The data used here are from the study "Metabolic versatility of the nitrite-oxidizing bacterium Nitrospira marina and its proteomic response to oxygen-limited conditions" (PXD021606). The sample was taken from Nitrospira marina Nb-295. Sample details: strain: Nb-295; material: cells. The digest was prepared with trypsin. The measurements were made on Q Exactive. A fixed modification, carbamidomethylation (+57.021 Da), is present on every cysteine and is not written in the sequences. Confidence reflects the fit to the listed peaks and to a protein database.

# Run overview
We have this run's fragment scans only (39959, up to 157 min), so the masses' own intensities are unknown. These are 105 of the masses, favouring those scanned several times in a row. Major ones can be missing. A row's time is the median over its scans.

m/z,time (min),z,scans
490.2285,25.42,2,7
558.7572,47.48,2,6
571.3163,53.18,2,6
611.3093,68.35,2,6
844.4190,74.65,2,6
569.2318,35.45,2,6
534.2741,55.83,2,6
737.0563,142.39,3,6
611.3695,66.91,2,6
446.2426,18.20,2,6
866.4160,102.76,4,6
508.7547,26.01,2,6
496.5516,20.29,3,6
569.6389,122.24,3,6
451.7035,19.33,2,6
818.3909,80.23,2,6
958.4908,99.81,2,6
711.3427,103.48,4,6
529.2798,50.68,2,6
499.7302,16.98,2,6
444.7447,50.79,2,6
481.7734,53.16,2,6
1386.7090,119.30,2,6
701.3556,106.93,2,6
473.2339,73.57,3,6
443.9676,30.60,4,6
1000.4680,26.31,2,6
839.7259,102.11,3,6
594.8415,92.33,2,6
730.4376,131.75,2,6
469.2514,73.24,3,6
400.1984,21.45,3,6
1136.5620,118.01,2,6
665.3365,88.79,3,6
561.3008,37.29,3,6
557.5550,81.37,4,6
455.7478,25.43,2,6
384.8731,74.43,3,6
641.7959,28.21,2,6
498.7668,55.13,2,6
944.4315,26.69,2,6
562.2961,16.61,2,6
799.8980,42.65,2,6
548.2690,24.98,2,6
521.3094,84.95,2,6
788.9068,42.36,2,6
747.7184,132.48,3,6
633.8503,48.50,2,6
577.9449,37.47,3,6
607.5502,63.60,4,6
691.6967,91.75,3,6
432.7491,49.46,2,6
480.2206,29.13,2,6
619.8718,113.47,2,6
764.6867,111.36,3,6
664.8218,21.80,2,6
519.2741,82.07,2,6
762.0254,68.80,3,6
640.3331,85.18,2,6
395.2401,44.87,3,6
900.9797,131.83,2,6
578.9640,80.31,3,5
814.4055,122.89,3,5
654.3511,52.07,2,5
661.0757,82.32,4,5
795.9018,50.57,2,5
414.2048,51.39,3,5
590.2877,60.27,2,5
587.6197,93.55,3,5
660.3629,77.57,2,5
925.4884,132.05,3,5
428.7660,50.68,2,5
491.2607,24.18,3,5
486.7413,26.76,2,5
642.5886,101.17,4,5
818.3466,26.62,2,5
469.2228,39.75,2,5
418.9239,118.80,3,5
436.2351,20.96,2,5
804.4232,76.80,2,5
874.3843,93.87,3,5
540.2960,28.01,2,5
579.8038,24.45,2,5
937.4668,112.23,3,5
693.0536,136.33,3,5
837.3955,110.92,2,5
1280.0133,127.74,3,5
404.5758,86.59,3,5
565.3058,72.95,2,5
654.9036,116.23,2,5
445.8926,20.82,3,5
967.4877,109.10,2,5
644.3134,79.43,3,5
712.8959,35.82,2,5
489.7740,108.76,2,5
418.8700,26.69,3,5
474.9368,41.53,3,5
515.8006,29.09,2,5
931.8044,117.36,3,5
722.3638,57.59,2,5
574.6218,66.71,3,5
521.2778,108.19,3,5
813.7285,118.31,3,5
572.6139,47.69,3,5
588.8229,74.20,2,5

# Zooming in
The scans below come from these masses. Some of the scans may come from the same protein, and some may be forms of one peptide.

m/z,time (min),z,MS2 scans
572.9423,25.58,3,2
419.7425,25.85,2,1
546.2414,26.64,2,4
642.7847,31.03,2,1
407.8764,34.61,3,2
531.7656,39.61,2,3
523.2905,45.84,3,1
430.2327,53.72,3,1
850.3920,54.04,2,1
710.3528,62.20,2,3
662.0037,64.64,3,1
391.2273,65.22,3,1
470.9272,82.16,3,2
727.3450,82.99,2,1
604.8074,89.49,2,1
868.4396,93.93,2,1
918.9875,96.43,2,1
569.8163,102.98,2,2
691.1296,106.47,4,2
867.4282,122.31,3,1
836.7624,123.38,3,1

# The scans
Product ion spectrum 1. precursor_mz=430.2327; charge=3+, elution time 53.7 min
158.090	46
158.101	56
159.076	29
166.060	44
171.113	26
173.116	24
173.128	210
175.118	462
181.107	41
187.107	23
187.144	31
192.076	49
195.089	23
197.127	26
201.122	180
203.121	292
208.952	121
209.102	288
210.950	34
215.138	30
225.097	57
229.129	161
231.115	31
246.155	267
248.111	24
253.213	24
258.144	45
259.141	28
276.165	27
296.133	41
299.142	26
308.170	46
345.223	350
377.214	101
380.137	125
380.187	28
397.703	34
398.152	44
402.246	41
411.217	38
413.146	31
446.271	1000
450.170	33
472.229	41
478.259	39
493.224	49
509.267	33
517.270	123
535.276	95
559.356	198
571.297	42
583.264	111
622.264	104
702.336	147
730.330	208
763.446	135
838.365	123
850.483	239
Sequence: MVAHSGFITVAR (prob. 0.50); alternatively MVAHSGFLTVAR (prob. 0.50)
Protein: tRNA (adenine(58)-N(1))-methyltransferase TrmI (trmI, A0A0K2G779, Nitrospira moscoviensis)
What each peak is (top candidate): y1+ 175.118 | y2+ 246.155 | y3+ 345.223 | y3++ 173.116 | y4+ 446.271 | y5+ 559.356 | y7+ 763.446 | y8+ 850.483 | b2+ 231.115 | b6+ 583.264 | b7+ 730.330 | y1-NH3+ 158.090 | y2-NH3+ 229.129 | a2+ 203.121 | a7+ 702.336 | internal VA 171.113 | internal TV-CO 173.128 | internal AH-CO 181.107 | internal IT-CO 187.144 | internal IT-H2O 197.127 | internal TV 201.122 | internal AH 209.102 | internal IT 215.138 | internal HS 225.097 | internal AHS 296.133 | internal VAH 308.170

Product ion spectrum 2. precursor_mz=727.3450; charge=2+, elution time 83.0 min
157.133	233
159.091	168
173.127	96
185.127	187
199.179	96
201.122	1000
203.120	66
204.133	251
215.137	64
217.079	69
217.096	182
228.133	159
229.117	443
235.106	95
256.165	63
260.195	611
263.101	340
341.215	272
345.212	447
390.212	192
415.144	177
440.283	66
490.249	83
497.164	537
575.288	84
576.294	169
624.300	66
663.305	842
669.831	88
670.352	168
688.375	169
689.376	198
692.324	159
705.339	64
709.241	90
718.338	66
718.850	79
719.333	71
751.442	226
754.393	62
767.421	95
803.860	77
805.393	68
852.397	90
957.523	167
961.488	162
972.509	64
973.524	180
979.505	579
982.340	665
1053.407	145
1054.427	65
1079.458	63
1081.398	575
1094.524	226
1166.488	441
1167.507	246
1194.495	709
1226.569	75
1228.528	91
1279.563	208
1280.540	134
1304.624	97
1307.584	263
Sequence: DLMDPDTGDVILK and a sodium ion in place of a proton (+21.982 Da), position not fixed by the fragments (prob. 0.90)
Protein: DNA-directed RNA polymerase subunit beta (rpoB, A0A0K2GAJ6, Nitrospira moscoviensis)
What each peak is: y2+ 260.195 | y9+ 957.523 | y10+ 1094.524 | y12++ 669.831 | b2+ 229.117 | b4+ 497.164 | b6+ 709.241 | b9+ 982.340 | b10+ 1081.398 | b11+ 1194.495 | b12+ 1307.584 | a2+ 201.122 | a10+ 1053.407 | a11+ 1166.488 | precursor-H2O++ 718.338

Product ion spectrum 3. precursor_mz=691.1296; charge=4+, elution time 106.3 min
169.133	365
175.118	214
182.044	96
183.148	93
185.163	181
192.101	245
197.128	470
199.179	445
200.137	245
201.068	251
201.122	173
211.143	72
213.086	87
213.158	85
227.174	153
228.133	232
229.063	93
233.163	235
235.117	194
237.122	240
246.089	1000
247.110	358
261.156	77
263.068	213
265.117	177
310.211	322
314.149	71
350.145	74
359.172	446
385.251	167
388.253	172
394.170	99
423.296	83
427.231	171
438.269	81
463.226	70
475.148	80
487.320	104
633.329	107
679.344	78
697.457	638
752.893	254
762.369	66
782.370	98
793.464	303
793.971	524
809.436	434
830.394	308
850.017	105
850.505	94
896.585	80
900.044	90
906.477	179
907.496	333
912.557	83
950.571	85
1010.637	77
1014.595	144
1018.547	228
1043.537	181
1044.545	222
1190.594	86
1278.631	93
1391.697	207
Sequence: not identified

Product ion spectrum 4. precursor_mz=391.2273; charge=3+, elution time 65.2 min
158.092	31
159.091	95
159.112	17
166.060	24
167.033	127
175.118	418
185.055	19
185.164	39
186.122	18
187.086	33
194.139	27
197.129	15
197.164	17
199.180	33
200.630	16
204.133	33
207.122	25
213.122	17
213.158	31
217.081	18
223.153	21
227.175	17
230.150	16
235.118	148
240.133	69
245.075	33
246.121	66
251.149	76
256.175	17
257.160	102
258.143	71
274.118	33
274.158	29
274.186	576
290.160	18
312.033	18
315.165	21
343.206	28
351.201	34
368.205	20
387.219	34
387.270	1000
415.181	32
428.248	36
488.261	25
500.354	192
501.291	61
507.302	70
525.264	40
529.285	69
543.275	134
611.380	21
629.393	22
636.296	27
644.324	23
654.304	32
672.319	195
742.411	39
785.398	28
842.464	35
Sequence: KEGLDELIVR (prob. 0.99)
Protein: CTP synthase (pyrG, A0A0K2GFH0, Nitrospira moscoviensis)
What each peak is: y1+ 175.118 | y2+ 274.186 | y3+ 387.270 | y3++ 194.139 | y4+ 500.354 | y5+ 629.393 | b2+ 258.143 | b3+ 315.165 | b4+ 428.248 | b5+ 543.275 | b6+ 672.319 | b7+ 785.398 | y1-NH3+ 158.092 | y2-H2O+ 256.175 | y2-NH3+ 257.160 | y5-H2O+ 611.380 | b2-H2O+ 240.133 | b5-H2O+ 525.264 | b6-H2O+ 654.304 | a2+ 230.150 | a6+ 644.324 | internal IV-CO 185.164 | internal LI-CO 199.180 | internal IV 213.158 | internal DE-CO 217.081 | internal LI 227.175 | internal DE 245.075 | internal EGLD 415.181

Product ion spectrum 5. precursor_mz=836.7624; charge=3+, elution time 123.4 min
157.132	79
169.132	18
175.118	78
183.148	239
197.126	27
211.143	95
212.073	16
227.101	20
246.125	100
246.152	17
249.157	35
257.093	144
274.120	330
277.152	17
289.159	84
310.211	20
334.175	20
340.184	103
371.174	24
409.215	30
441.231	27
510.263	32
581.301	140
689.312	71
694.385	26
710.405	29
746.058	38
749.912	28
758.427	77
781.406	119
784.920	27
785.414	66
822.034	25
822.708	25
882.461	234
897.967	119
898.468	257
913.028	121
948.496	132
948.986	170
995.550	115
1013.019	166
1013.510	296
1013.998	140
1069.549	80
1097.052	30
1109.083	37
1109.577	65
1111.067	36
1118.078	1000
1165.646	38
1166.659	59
Sequence: ICPIETPEGPNIGLITSLATYAR + a sodium ion in place of a proton (+21.982 Da) (site open) (prob. 0.90)
Protein: DNA-directed RNA polymerase subunit beta (rpoB, A0A0K2GAJ6, Nitrospira moscoviensis)
What each peak is: y1+ 175.118 | y2+ 246.152 | y3+ 409.215 | y4+ 510.263 | y5+ 581.301 | y6+ 694.385 | y7+ 781.406 | y8+ 882.461 | y9+ 995.550 | y11+ 1165.646 | y17++ 897.967 | y18++ 948.496 | y19++ 1013.019 | y20++ 1069.549 | y21++ 1118.078 | b2+ 274.120 | b3+ 371.174 | y21-H2O++ 1109.083 | y21-NH3++ 1109.577 | a2+ 246.125 | internal PI-CO 183.148 | internal PI 211.143 | internal PIE 340.184 | internal PIET 441.231 | internal PIETPE(na) 689.312

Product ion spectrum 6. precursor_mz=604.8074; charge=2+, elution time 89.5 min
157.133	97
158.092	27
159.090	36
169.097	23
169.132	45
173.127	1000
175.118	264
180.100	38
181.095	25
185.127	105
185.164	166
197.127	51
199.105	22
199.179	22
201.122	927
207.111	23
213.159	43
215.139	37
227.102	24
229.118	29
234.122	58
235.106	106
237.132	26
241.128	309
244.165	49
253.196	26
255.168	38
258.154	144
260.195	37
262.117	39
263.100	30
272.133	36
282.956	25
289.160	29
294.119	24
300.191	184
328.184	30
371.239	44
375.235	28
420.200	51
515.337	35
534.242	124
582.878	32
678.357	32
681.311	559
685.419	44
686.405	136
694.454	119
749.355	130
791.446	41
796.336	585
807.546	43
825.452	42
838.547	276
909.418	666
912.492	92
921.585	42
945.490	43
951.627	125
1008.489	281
Sequence: SLVLDFNMNR (prob. 0.99)
Protein: Putative NADH-quinone oxidoreductase, subunit G (NITMOv2_0163, A0A0K2G6N0, Nitrospira moscoviensis)
What each peak is: y1+ 175.118 | y2+ 289.160 | y3+ 420.200 | y4+ 534.242 | y5+ 681.311 | y6+ 796.336 | y7+ 909.418 | y8+ 1008.489 | b2+ 201.122 | b3+ 300.191 | y1-NH3+ 158.092 | y2-NH3+ 272.133 | a2+ 173.127 | internal LV-CO 185.164 | internal LV 213.159 | internal LD 229.118 | internal FN-CO 234.122 | internal DF-CO 235.106 | internal FN 262.117 | internal DF 263.100 | internal VLD 328.184

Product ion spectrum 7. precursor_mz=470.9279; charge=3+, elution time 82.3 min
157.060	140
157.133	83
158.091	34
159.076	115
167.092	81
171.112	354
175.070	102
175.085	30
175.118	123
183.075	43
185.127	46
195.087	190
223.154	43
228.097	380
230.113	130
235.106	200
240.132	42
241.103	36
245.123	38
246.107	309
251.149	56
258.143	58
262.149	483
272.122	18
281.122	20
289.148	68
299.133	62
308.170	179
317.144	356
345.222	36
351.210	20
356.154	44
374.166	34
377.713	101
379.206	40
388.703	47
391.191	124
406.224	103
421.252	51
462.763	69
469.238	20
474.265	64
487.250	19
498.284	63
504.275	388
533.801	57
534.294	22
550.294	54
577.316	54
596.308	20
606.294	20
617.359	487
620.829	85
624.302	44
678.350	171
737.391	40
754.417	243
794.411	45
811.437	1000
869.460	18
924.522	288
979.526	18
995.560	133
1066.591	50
Sequence: no reliable match

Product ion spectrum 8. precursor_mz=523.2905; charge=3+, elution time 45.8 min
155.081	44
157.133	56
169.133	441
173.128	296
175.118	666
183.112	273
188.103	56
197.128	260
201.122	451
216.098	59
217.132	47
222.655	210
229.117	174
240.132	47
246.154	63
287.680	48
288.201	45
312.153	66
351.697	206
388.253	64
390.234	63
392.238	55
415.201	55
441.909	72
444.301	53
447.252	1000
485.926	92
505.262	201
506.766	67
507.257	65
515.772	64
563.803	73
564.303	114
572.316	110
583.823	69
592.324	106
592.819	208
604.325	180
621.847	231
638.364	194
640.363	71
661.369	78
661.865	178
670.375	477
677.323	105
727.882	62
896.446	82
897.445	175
Sequence: no peptide assigned

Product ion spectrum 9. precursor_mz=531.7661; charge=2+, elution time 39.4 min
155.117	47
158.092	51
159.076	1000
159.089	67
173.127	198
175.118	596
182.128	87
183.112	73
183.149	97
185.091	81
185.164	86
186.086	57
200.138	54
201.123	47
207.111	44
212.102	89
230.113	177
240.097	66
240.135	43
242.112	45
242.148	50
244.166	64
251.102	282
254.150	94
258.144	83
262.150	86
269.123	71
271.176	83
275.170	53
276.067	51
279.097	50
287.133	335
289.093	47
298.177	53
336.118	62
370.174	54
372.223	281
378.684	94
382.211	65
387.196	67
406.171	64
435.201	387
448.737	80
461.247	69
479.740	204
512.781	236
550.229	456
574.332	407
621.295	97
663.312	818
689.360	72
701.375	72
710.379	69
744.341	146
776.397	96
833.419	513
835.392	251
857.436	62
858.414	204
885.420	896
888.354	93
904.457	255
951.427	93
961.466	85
Sequence: TGAGILDCQK (prob. 0.99)
Protein: Elongation factor Ts (tsf, A0A0K2GC36, Nitrospira moscoviensis)
What each peak is: y2+ 275.170 | y3+ 435.201 | y4+ 550.229 | y5+ 663.312 | y6+ 776.397 | y7+ 833.419 | y8+ 904.457 | y9+ 961.466 | b2+ 159.076 | b3+ 230.113 | b4+ 287.133 | y2-NH3+ 258.144 | b3-H2O+ 212.102 | b4-H2O+ 269.123 | b5-H2O+ 382.211 | internal GAG 186.086 | internal AGI 242.148 | internal DC 276.067

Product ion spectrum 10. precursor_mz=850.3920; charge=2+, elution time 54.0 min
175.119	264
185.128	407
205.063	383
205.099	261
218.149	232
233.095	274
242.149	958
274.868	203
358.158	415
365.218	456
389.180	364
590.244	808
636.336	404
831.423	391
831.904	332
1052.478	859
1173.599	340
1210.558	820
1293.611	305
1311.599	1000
Sequence: LAGM(ox)TGTADTEAGE(me)FAK (prob. 0.80); alternatively other (prob. 0.20)
Protein: Protein translocase subunit SecA (secA, A0A0K2G7Q5, Nitrospira moscoviensis), if the peptide is right
What each peak is: y2+ 218.149 | y3+ 365.218 | y6+ 636.336 | y10+ 1052.478 | y12+ 1210.558 | y13+ 1311.599 | b2+ 185.128 | b3+ 242.149 | b4+ 389.180 | y13-H2O+ 1293.611 | internal GM(ox) 205.063

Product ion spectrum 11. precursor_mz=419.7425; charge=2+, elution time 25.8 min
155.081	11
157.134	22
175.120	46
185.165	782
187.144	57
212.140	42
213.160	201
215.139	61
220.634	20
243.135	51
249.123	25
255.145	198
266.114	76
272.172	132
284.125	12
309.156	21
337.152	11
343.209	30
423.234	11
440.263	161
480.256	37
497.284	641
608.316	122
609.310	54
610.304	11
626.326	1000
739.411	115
Sequence: no confident match

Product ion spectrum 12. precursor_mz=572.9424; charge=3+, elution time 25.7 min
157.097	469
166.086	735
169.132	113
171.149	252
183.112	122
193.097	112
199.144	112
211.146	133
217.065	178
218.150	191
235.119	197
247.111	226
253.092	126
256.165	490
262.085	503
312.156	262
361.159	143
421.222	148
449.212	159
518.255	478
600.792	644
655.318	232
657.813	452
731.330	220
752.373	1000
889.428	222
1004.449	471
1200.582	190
Sequence: GVVM(ox)NPVDHPHGGGE(me)GK (prob. 0.60); alternatively GVVM(ox)NPVDHPHGGGEGK(me) (prob. 0.20); alternatively other (prob. 0.20)
Protein: Large ribosomal subunit protein uL2 (rplB, A0A0K2GAK5, Nitrospira moscoviensis), if the peptide is right
What each peak is (top candidate): y6+ 518.255 | y7+ 655.318 | y8+ 752.373 | y9+ 889.428 | y10+ 1004.449 | y12+ 1200.582 | y12++ 600.792 | y13++ 657.813 | y14++ 731.330 | b2+ 157.097 | b3+ 256.165 | internal VV-CO 171.149 | internal VV 199.144 | internal HP 235.119 | internal VM(ox) 247.111 | internal DH 253.092 | internal M(ox)N 262.085 | internal PVD 312.156 | internal PVDH 449.212

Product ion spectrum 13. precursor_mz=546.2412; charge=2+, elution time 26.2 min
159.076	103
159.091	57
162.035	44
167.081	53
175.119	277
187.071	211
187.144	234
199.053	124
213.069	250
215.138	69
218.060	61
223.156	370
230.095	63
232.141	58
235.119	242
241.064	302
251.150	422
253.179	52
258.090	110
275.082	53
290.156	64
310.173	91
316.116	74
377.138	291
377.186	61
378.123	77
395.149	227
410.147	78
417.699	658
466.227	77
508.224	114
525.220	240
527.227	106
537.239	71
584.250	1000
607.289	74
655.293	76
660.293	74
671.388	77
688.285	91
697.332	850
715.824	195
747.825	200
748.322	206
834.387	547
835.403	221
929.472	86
Sequence: CPHLGCGYK (prob. 0.99)
Protein: Putative Quinol-cytochrome c reductase, FeS subunit, modulated with PRC-barrel (Modular protein) (NITMOv2_0734, A0A0K2G8A8, Nitrospira moscoviensis)
What each peak is: y2+ 310.173 | y4+ 527.227 | y5+ 584.250 | y6+ 697.332 | y7+ 834.387 | y7++ 417.699 | y8++ 466.227 | b2+ 258.090 | b3+ 395.149 | b4+ 508.224 | b3-H2O+ 377.138 | a2+ 230.095 | precursor-H2O++ 537.239 | internal GC 218.060 | internal HL-CO 223.156 | internal PH 235.119 | internal HL 251.150 | internal GCG 275.082

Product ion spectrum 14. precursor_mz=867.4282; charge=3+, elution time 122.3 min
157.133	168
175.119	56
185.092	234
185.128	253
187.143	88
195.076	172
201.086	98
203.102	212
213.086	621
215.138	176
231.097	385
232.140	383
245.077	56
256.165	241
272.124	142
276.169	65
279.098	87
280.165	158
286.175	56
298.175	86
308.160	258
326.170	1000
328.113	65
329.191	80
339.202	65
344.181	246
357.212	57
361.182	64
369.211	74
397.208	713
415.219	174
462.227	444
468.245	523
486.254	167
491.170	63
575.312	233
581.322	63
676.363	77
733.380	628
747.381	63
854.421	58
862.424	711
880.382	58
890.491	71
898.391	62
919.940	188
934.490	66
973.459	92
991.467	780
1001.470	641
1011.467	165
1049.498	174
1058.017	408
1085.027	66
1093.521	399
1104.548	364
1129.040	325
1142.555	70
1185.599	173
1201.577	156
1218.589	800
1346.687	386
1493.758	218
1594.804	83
Sequence: N(deam)ALAALYEETFRNLEEGTITEGR as its M+2 isotope (prob. 0.50); alternatively NALAALYEETFRN(deam)LEEGTITEGR as its M+2 isotope (prob. 0.35); alternatively other (prob. 0.15)
Protein: Small ribosomal subunit protein bS1 (rpsA, A0A0K2G782, Nitrospira moscoviensis)
What each peak is (top candidate): y1+ 175.119 | y2+ 232.140 | y3+ 361.182 | y4+ 462.227 | y5+ 575.312 | y6+ 676.363 | y7+ 733.380 | y8+ 862.424 | y9+ 991.467 | y10+ 1104.548 | y11+ 1218.589 | y9-H2O+ 973.459 | y11-NH3+ 1201.577 | internal ALA 256.165 | internal ITE-H2O 326.170 | internal ITE 344.181

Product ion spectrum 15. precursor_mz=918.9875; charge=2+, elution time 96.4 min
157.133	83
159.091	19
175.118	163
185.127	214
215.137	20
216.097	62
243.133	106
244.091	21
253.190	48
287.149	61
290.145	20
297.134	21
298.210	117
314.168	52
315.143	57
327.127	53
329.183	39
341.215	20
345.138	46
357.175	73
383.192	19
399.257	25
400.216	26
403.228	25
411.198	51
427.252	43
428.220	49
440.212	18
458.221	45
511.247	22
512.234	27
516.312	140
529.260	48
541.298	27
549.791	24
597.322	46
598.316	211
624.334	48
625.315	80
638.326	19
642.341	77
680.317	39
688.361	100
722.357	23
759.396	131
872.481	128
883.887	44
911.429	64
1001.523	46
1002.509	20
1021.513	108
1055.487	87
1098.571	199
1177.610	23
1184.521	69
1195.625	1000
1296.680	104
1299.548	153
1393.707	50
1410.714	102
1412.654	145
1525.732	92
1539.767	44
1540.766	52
Sequence: unknown

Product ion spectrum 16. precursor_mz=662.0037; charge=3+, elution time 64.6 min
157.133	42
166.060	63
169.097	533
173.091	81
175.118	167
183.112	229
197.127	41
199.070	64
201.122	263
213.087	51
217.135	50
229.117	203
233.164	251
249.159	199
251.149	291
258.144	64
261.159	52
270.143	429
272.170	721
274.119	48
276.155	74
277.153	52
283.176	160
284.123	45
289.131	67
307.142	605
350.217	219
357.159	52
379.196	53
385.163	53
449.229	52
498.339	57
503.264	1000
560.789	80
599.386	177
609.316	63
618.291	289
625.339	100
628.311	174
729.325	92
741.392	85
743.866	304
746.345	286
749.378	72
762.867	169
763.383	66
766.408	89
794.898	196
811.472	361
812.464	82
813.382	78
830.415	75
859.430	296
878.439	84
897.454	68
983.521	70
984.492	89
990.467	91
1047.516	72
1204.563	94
Sequence: no reliable match

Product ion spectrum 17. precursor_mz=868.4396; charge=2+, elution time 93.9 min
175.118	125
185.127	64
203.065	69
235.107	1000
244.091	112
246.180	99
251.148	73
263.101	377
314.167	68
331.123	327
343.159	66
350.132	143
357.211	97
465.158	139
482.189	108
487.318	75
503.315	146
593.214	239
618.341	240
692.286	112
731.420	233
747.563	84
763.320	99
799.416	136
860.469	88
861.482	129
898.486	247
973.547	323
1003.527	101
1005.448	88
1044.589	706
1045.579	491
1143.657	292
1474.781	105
Sequence: DFSDQVALEIDLEIK as its M+1 isotope (prob. 0.90)
Protein: a variant or close relative of ATP-dependent zinc metalloprotease FtsH (ftsH, A0ABM8RQR2, Nitrospira defluvii)
What each peak is: b2+ 263.101 | b3+ 350.132 | b4+ 465.158 | b5+ 593.214 | b6+ 692.286 | b7+ 763.320 | b9+ 1005.448 | a2+ 235.107 | internal ALE 314.167 | internal SDQ 331.123 | internal DQV 343.159

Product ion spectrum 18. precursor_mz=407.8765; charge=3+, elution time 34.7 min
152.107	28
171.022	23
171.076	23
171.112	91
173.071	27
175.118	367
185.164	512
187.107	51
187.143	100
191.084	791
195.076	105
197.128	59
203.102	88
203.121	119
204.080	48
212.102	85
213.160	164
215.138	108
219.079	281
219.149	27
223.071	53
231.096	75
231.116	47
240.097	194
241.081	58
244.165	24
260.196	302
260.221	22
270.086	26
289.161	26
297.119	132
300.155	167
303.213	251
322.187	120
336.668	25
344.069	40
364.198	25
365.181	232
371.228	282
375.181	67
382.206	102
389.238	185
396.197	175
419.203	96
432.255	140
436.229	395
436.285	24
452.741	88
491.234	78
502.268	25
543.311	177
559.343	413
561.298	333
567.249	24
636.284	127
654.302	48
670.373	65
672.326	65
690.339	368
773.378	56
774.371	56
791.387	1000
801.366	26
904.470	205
Sequence: not identified

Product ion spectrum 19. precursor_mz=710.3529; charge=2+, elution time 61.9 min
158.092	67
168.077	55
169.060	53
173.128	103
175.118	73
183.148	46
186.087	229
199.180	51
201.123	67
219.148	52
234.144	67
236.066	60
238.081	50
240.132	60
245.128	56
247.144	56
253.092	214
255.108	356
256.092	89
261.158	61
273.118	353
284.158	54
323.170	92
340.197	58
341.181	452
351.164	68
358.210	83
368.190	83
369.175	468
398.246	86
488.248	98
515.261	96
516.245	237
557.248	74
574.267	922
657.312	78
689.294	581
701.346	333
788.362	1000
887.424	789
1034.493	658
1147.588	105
Sequence: QGSIFVVDNGNNR (prob. 0.50); alternatively QGSLFVVDNGNNR (prob. 0.50)
Protein: Putative NHL repeat protein (NIDE1420, B3U4K9, Nitrospira defluvii)
What each peak is (top candidate): y1+ 175.118 | y5+ 574.267 | y6+ 689.294 | y7+ 788.362 | y8+ 887.424 | y9+ 1034.493 | y10+ 1147.588 | b2+ 186.087 | b3+ 273.118 | b2-H2O+ 168.077 | b2-NH3+ 169.060 | b3-H2O+ 255.108 | b3-NH3+ 256.092 | b4-H2O+ 368.190 | b4-NH3+ 369.175 | b5-H2O+ 515.261 | b5-NH3+ 516.245 | a2+ 158.092 | precursor-H2O++ 701.346 | internal SI-CO 173.128 | internal SI 201.123 | internal FV-CO 219.148 | internal FV 247.144 | internal IF 261.158

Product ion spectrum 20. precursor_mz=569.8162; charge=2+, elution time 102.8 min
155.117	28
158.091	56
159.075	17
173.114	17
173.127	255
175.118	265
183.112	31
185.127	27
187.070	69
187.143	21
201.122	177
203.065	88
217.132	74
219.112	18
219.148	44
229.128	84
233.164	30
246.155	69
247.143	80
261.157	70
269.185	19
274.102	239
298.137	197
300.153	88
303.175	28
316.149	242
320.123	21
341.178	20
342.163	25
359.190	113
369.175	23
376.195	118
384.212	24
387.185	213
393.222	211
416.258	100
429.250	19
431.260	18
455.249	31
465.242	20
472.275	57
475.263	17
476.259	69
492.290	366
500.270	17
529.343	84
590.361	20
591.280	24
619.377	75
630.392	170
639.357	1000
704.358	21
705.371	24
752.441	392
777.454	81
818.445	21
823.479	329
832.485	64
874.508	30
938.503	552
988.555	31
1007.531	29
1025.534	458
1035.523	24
Sequence: no confident match

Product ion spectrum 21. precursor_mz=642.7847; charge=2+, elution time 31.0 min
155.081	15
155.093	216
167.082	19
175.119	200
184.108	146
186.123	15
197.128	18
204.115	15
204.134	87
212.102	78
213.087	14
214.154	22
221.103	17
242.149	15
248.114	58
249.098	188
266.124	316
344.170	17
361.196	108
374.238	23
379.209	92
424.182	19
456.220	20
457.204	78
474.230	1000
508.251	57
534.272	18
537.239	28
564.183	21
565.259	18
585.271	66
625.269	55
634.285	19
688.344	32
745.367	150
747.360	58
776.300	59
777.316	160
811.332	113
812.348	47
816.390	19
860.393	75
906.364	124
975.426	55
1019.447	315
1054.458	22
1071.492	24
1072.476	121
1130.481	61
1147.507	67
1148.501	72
Sequence: HQLEGMDPSDR (prob. 0.99)
Protein: Uncharacterized protein (NITMOv2_0635, A0A0K2G7X3, Nitrospira moscoviensis)
What each peak is: y1+ 175.119 | y4+ 474.230 | y7+ 777.316 | y8+ 906.364 | y9+ 1019.447 | y10+ 1147.507 | b2+ 266.124 | b3+ 379.209 | b4+ 508.251 | b7+ 811.332 | y4-H2O+ 456.220 | y4-NH3+ 457.204 | y10-NH3+ 1130.481 | b2-H2O+ 248.114 | b2-NH3+ 249.098 | b3-H2O+ 361.196 | internal DP 213.087 | internal QL-CO 214.154 | internal QL 242.149 | y10+ 13C 1148.501

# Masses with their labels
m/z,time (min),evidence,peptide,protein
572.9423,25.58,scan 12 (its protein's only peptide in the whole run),GVVM(ox)NPVDHPHGGGE(me)GK (uncertain),"rplB, if the peptide is right (rests on one peptide)"
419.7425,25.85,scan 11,no label,-
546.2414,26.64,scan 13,CPHLGCGYK,"Putative Quinol-cytochrome c reductase, FeS subunit, modulated with PRC-barrel (Modular protein) (A0A0K2G8A8)"
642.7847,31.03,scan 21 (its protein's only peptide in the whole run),HQLEGMDPSDR,Uncharacterized protein (A0A0K2G7X3) (rests on one peptide)
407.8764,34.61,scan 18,no label,-
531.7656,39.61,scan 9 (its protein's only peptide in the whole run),TGAGILDCQK,tsf (rests on one peptide)
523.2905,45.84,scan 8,no label,-
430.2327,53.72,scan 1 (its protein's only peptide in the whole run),MVAHSGFITVAR (I or L uncertain),trmI (rests on one peptide)
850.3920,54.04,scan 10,LAGM(ox)TGTADTEAGE(me)FAK (uncertain),"secA, if the peptide is right"
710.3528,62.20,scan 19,QGSIFVVDNGNNR (I or L uncertain),Putative NHL repeat protein (B3U4K9)
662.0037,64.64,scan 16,no label,-
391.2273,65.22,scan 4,KEGLDELIVR,pyrG
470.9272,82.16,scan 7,no label,-
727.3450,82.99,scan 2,DLMDPDTGDVILK + a sodium ion in place of a proton (+21.982 Da) (site open),rpoB
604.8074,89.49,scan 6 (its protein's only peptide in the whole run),SLVLDFNMNR,"Putative NADH-quinone oxidoreductase, subunit G (A0A0K2G6N0) (rests on one peptide)"
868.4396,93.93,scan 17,DFSDQVALEIDLEIK as its M+1 isotope,a variant or close relative of ftsH
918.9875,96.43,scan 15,no label,-
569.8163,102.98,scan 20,no label,-
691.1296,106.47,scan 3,no label,-
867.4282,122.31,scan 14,N(deam)ALAALYEETFRNLEEGTITEGR as its M+2 isotope (uncertain),rpsA
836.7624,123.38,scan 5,"ICPIETPEGPNIGLITSLATYAR, carrying a sodium ion in place of a proton (+21.982 Da) at an undetermined site",rpoB

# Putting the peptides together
- Scans 2 and 5: 2 peptides of DNA-directed RNA polymerase subunit beta (rpoB, A0A0K2GAJ6, Nitrospira moscoviensis). These scans cover residues 565-587 and 995-1007 of its 1318 residues.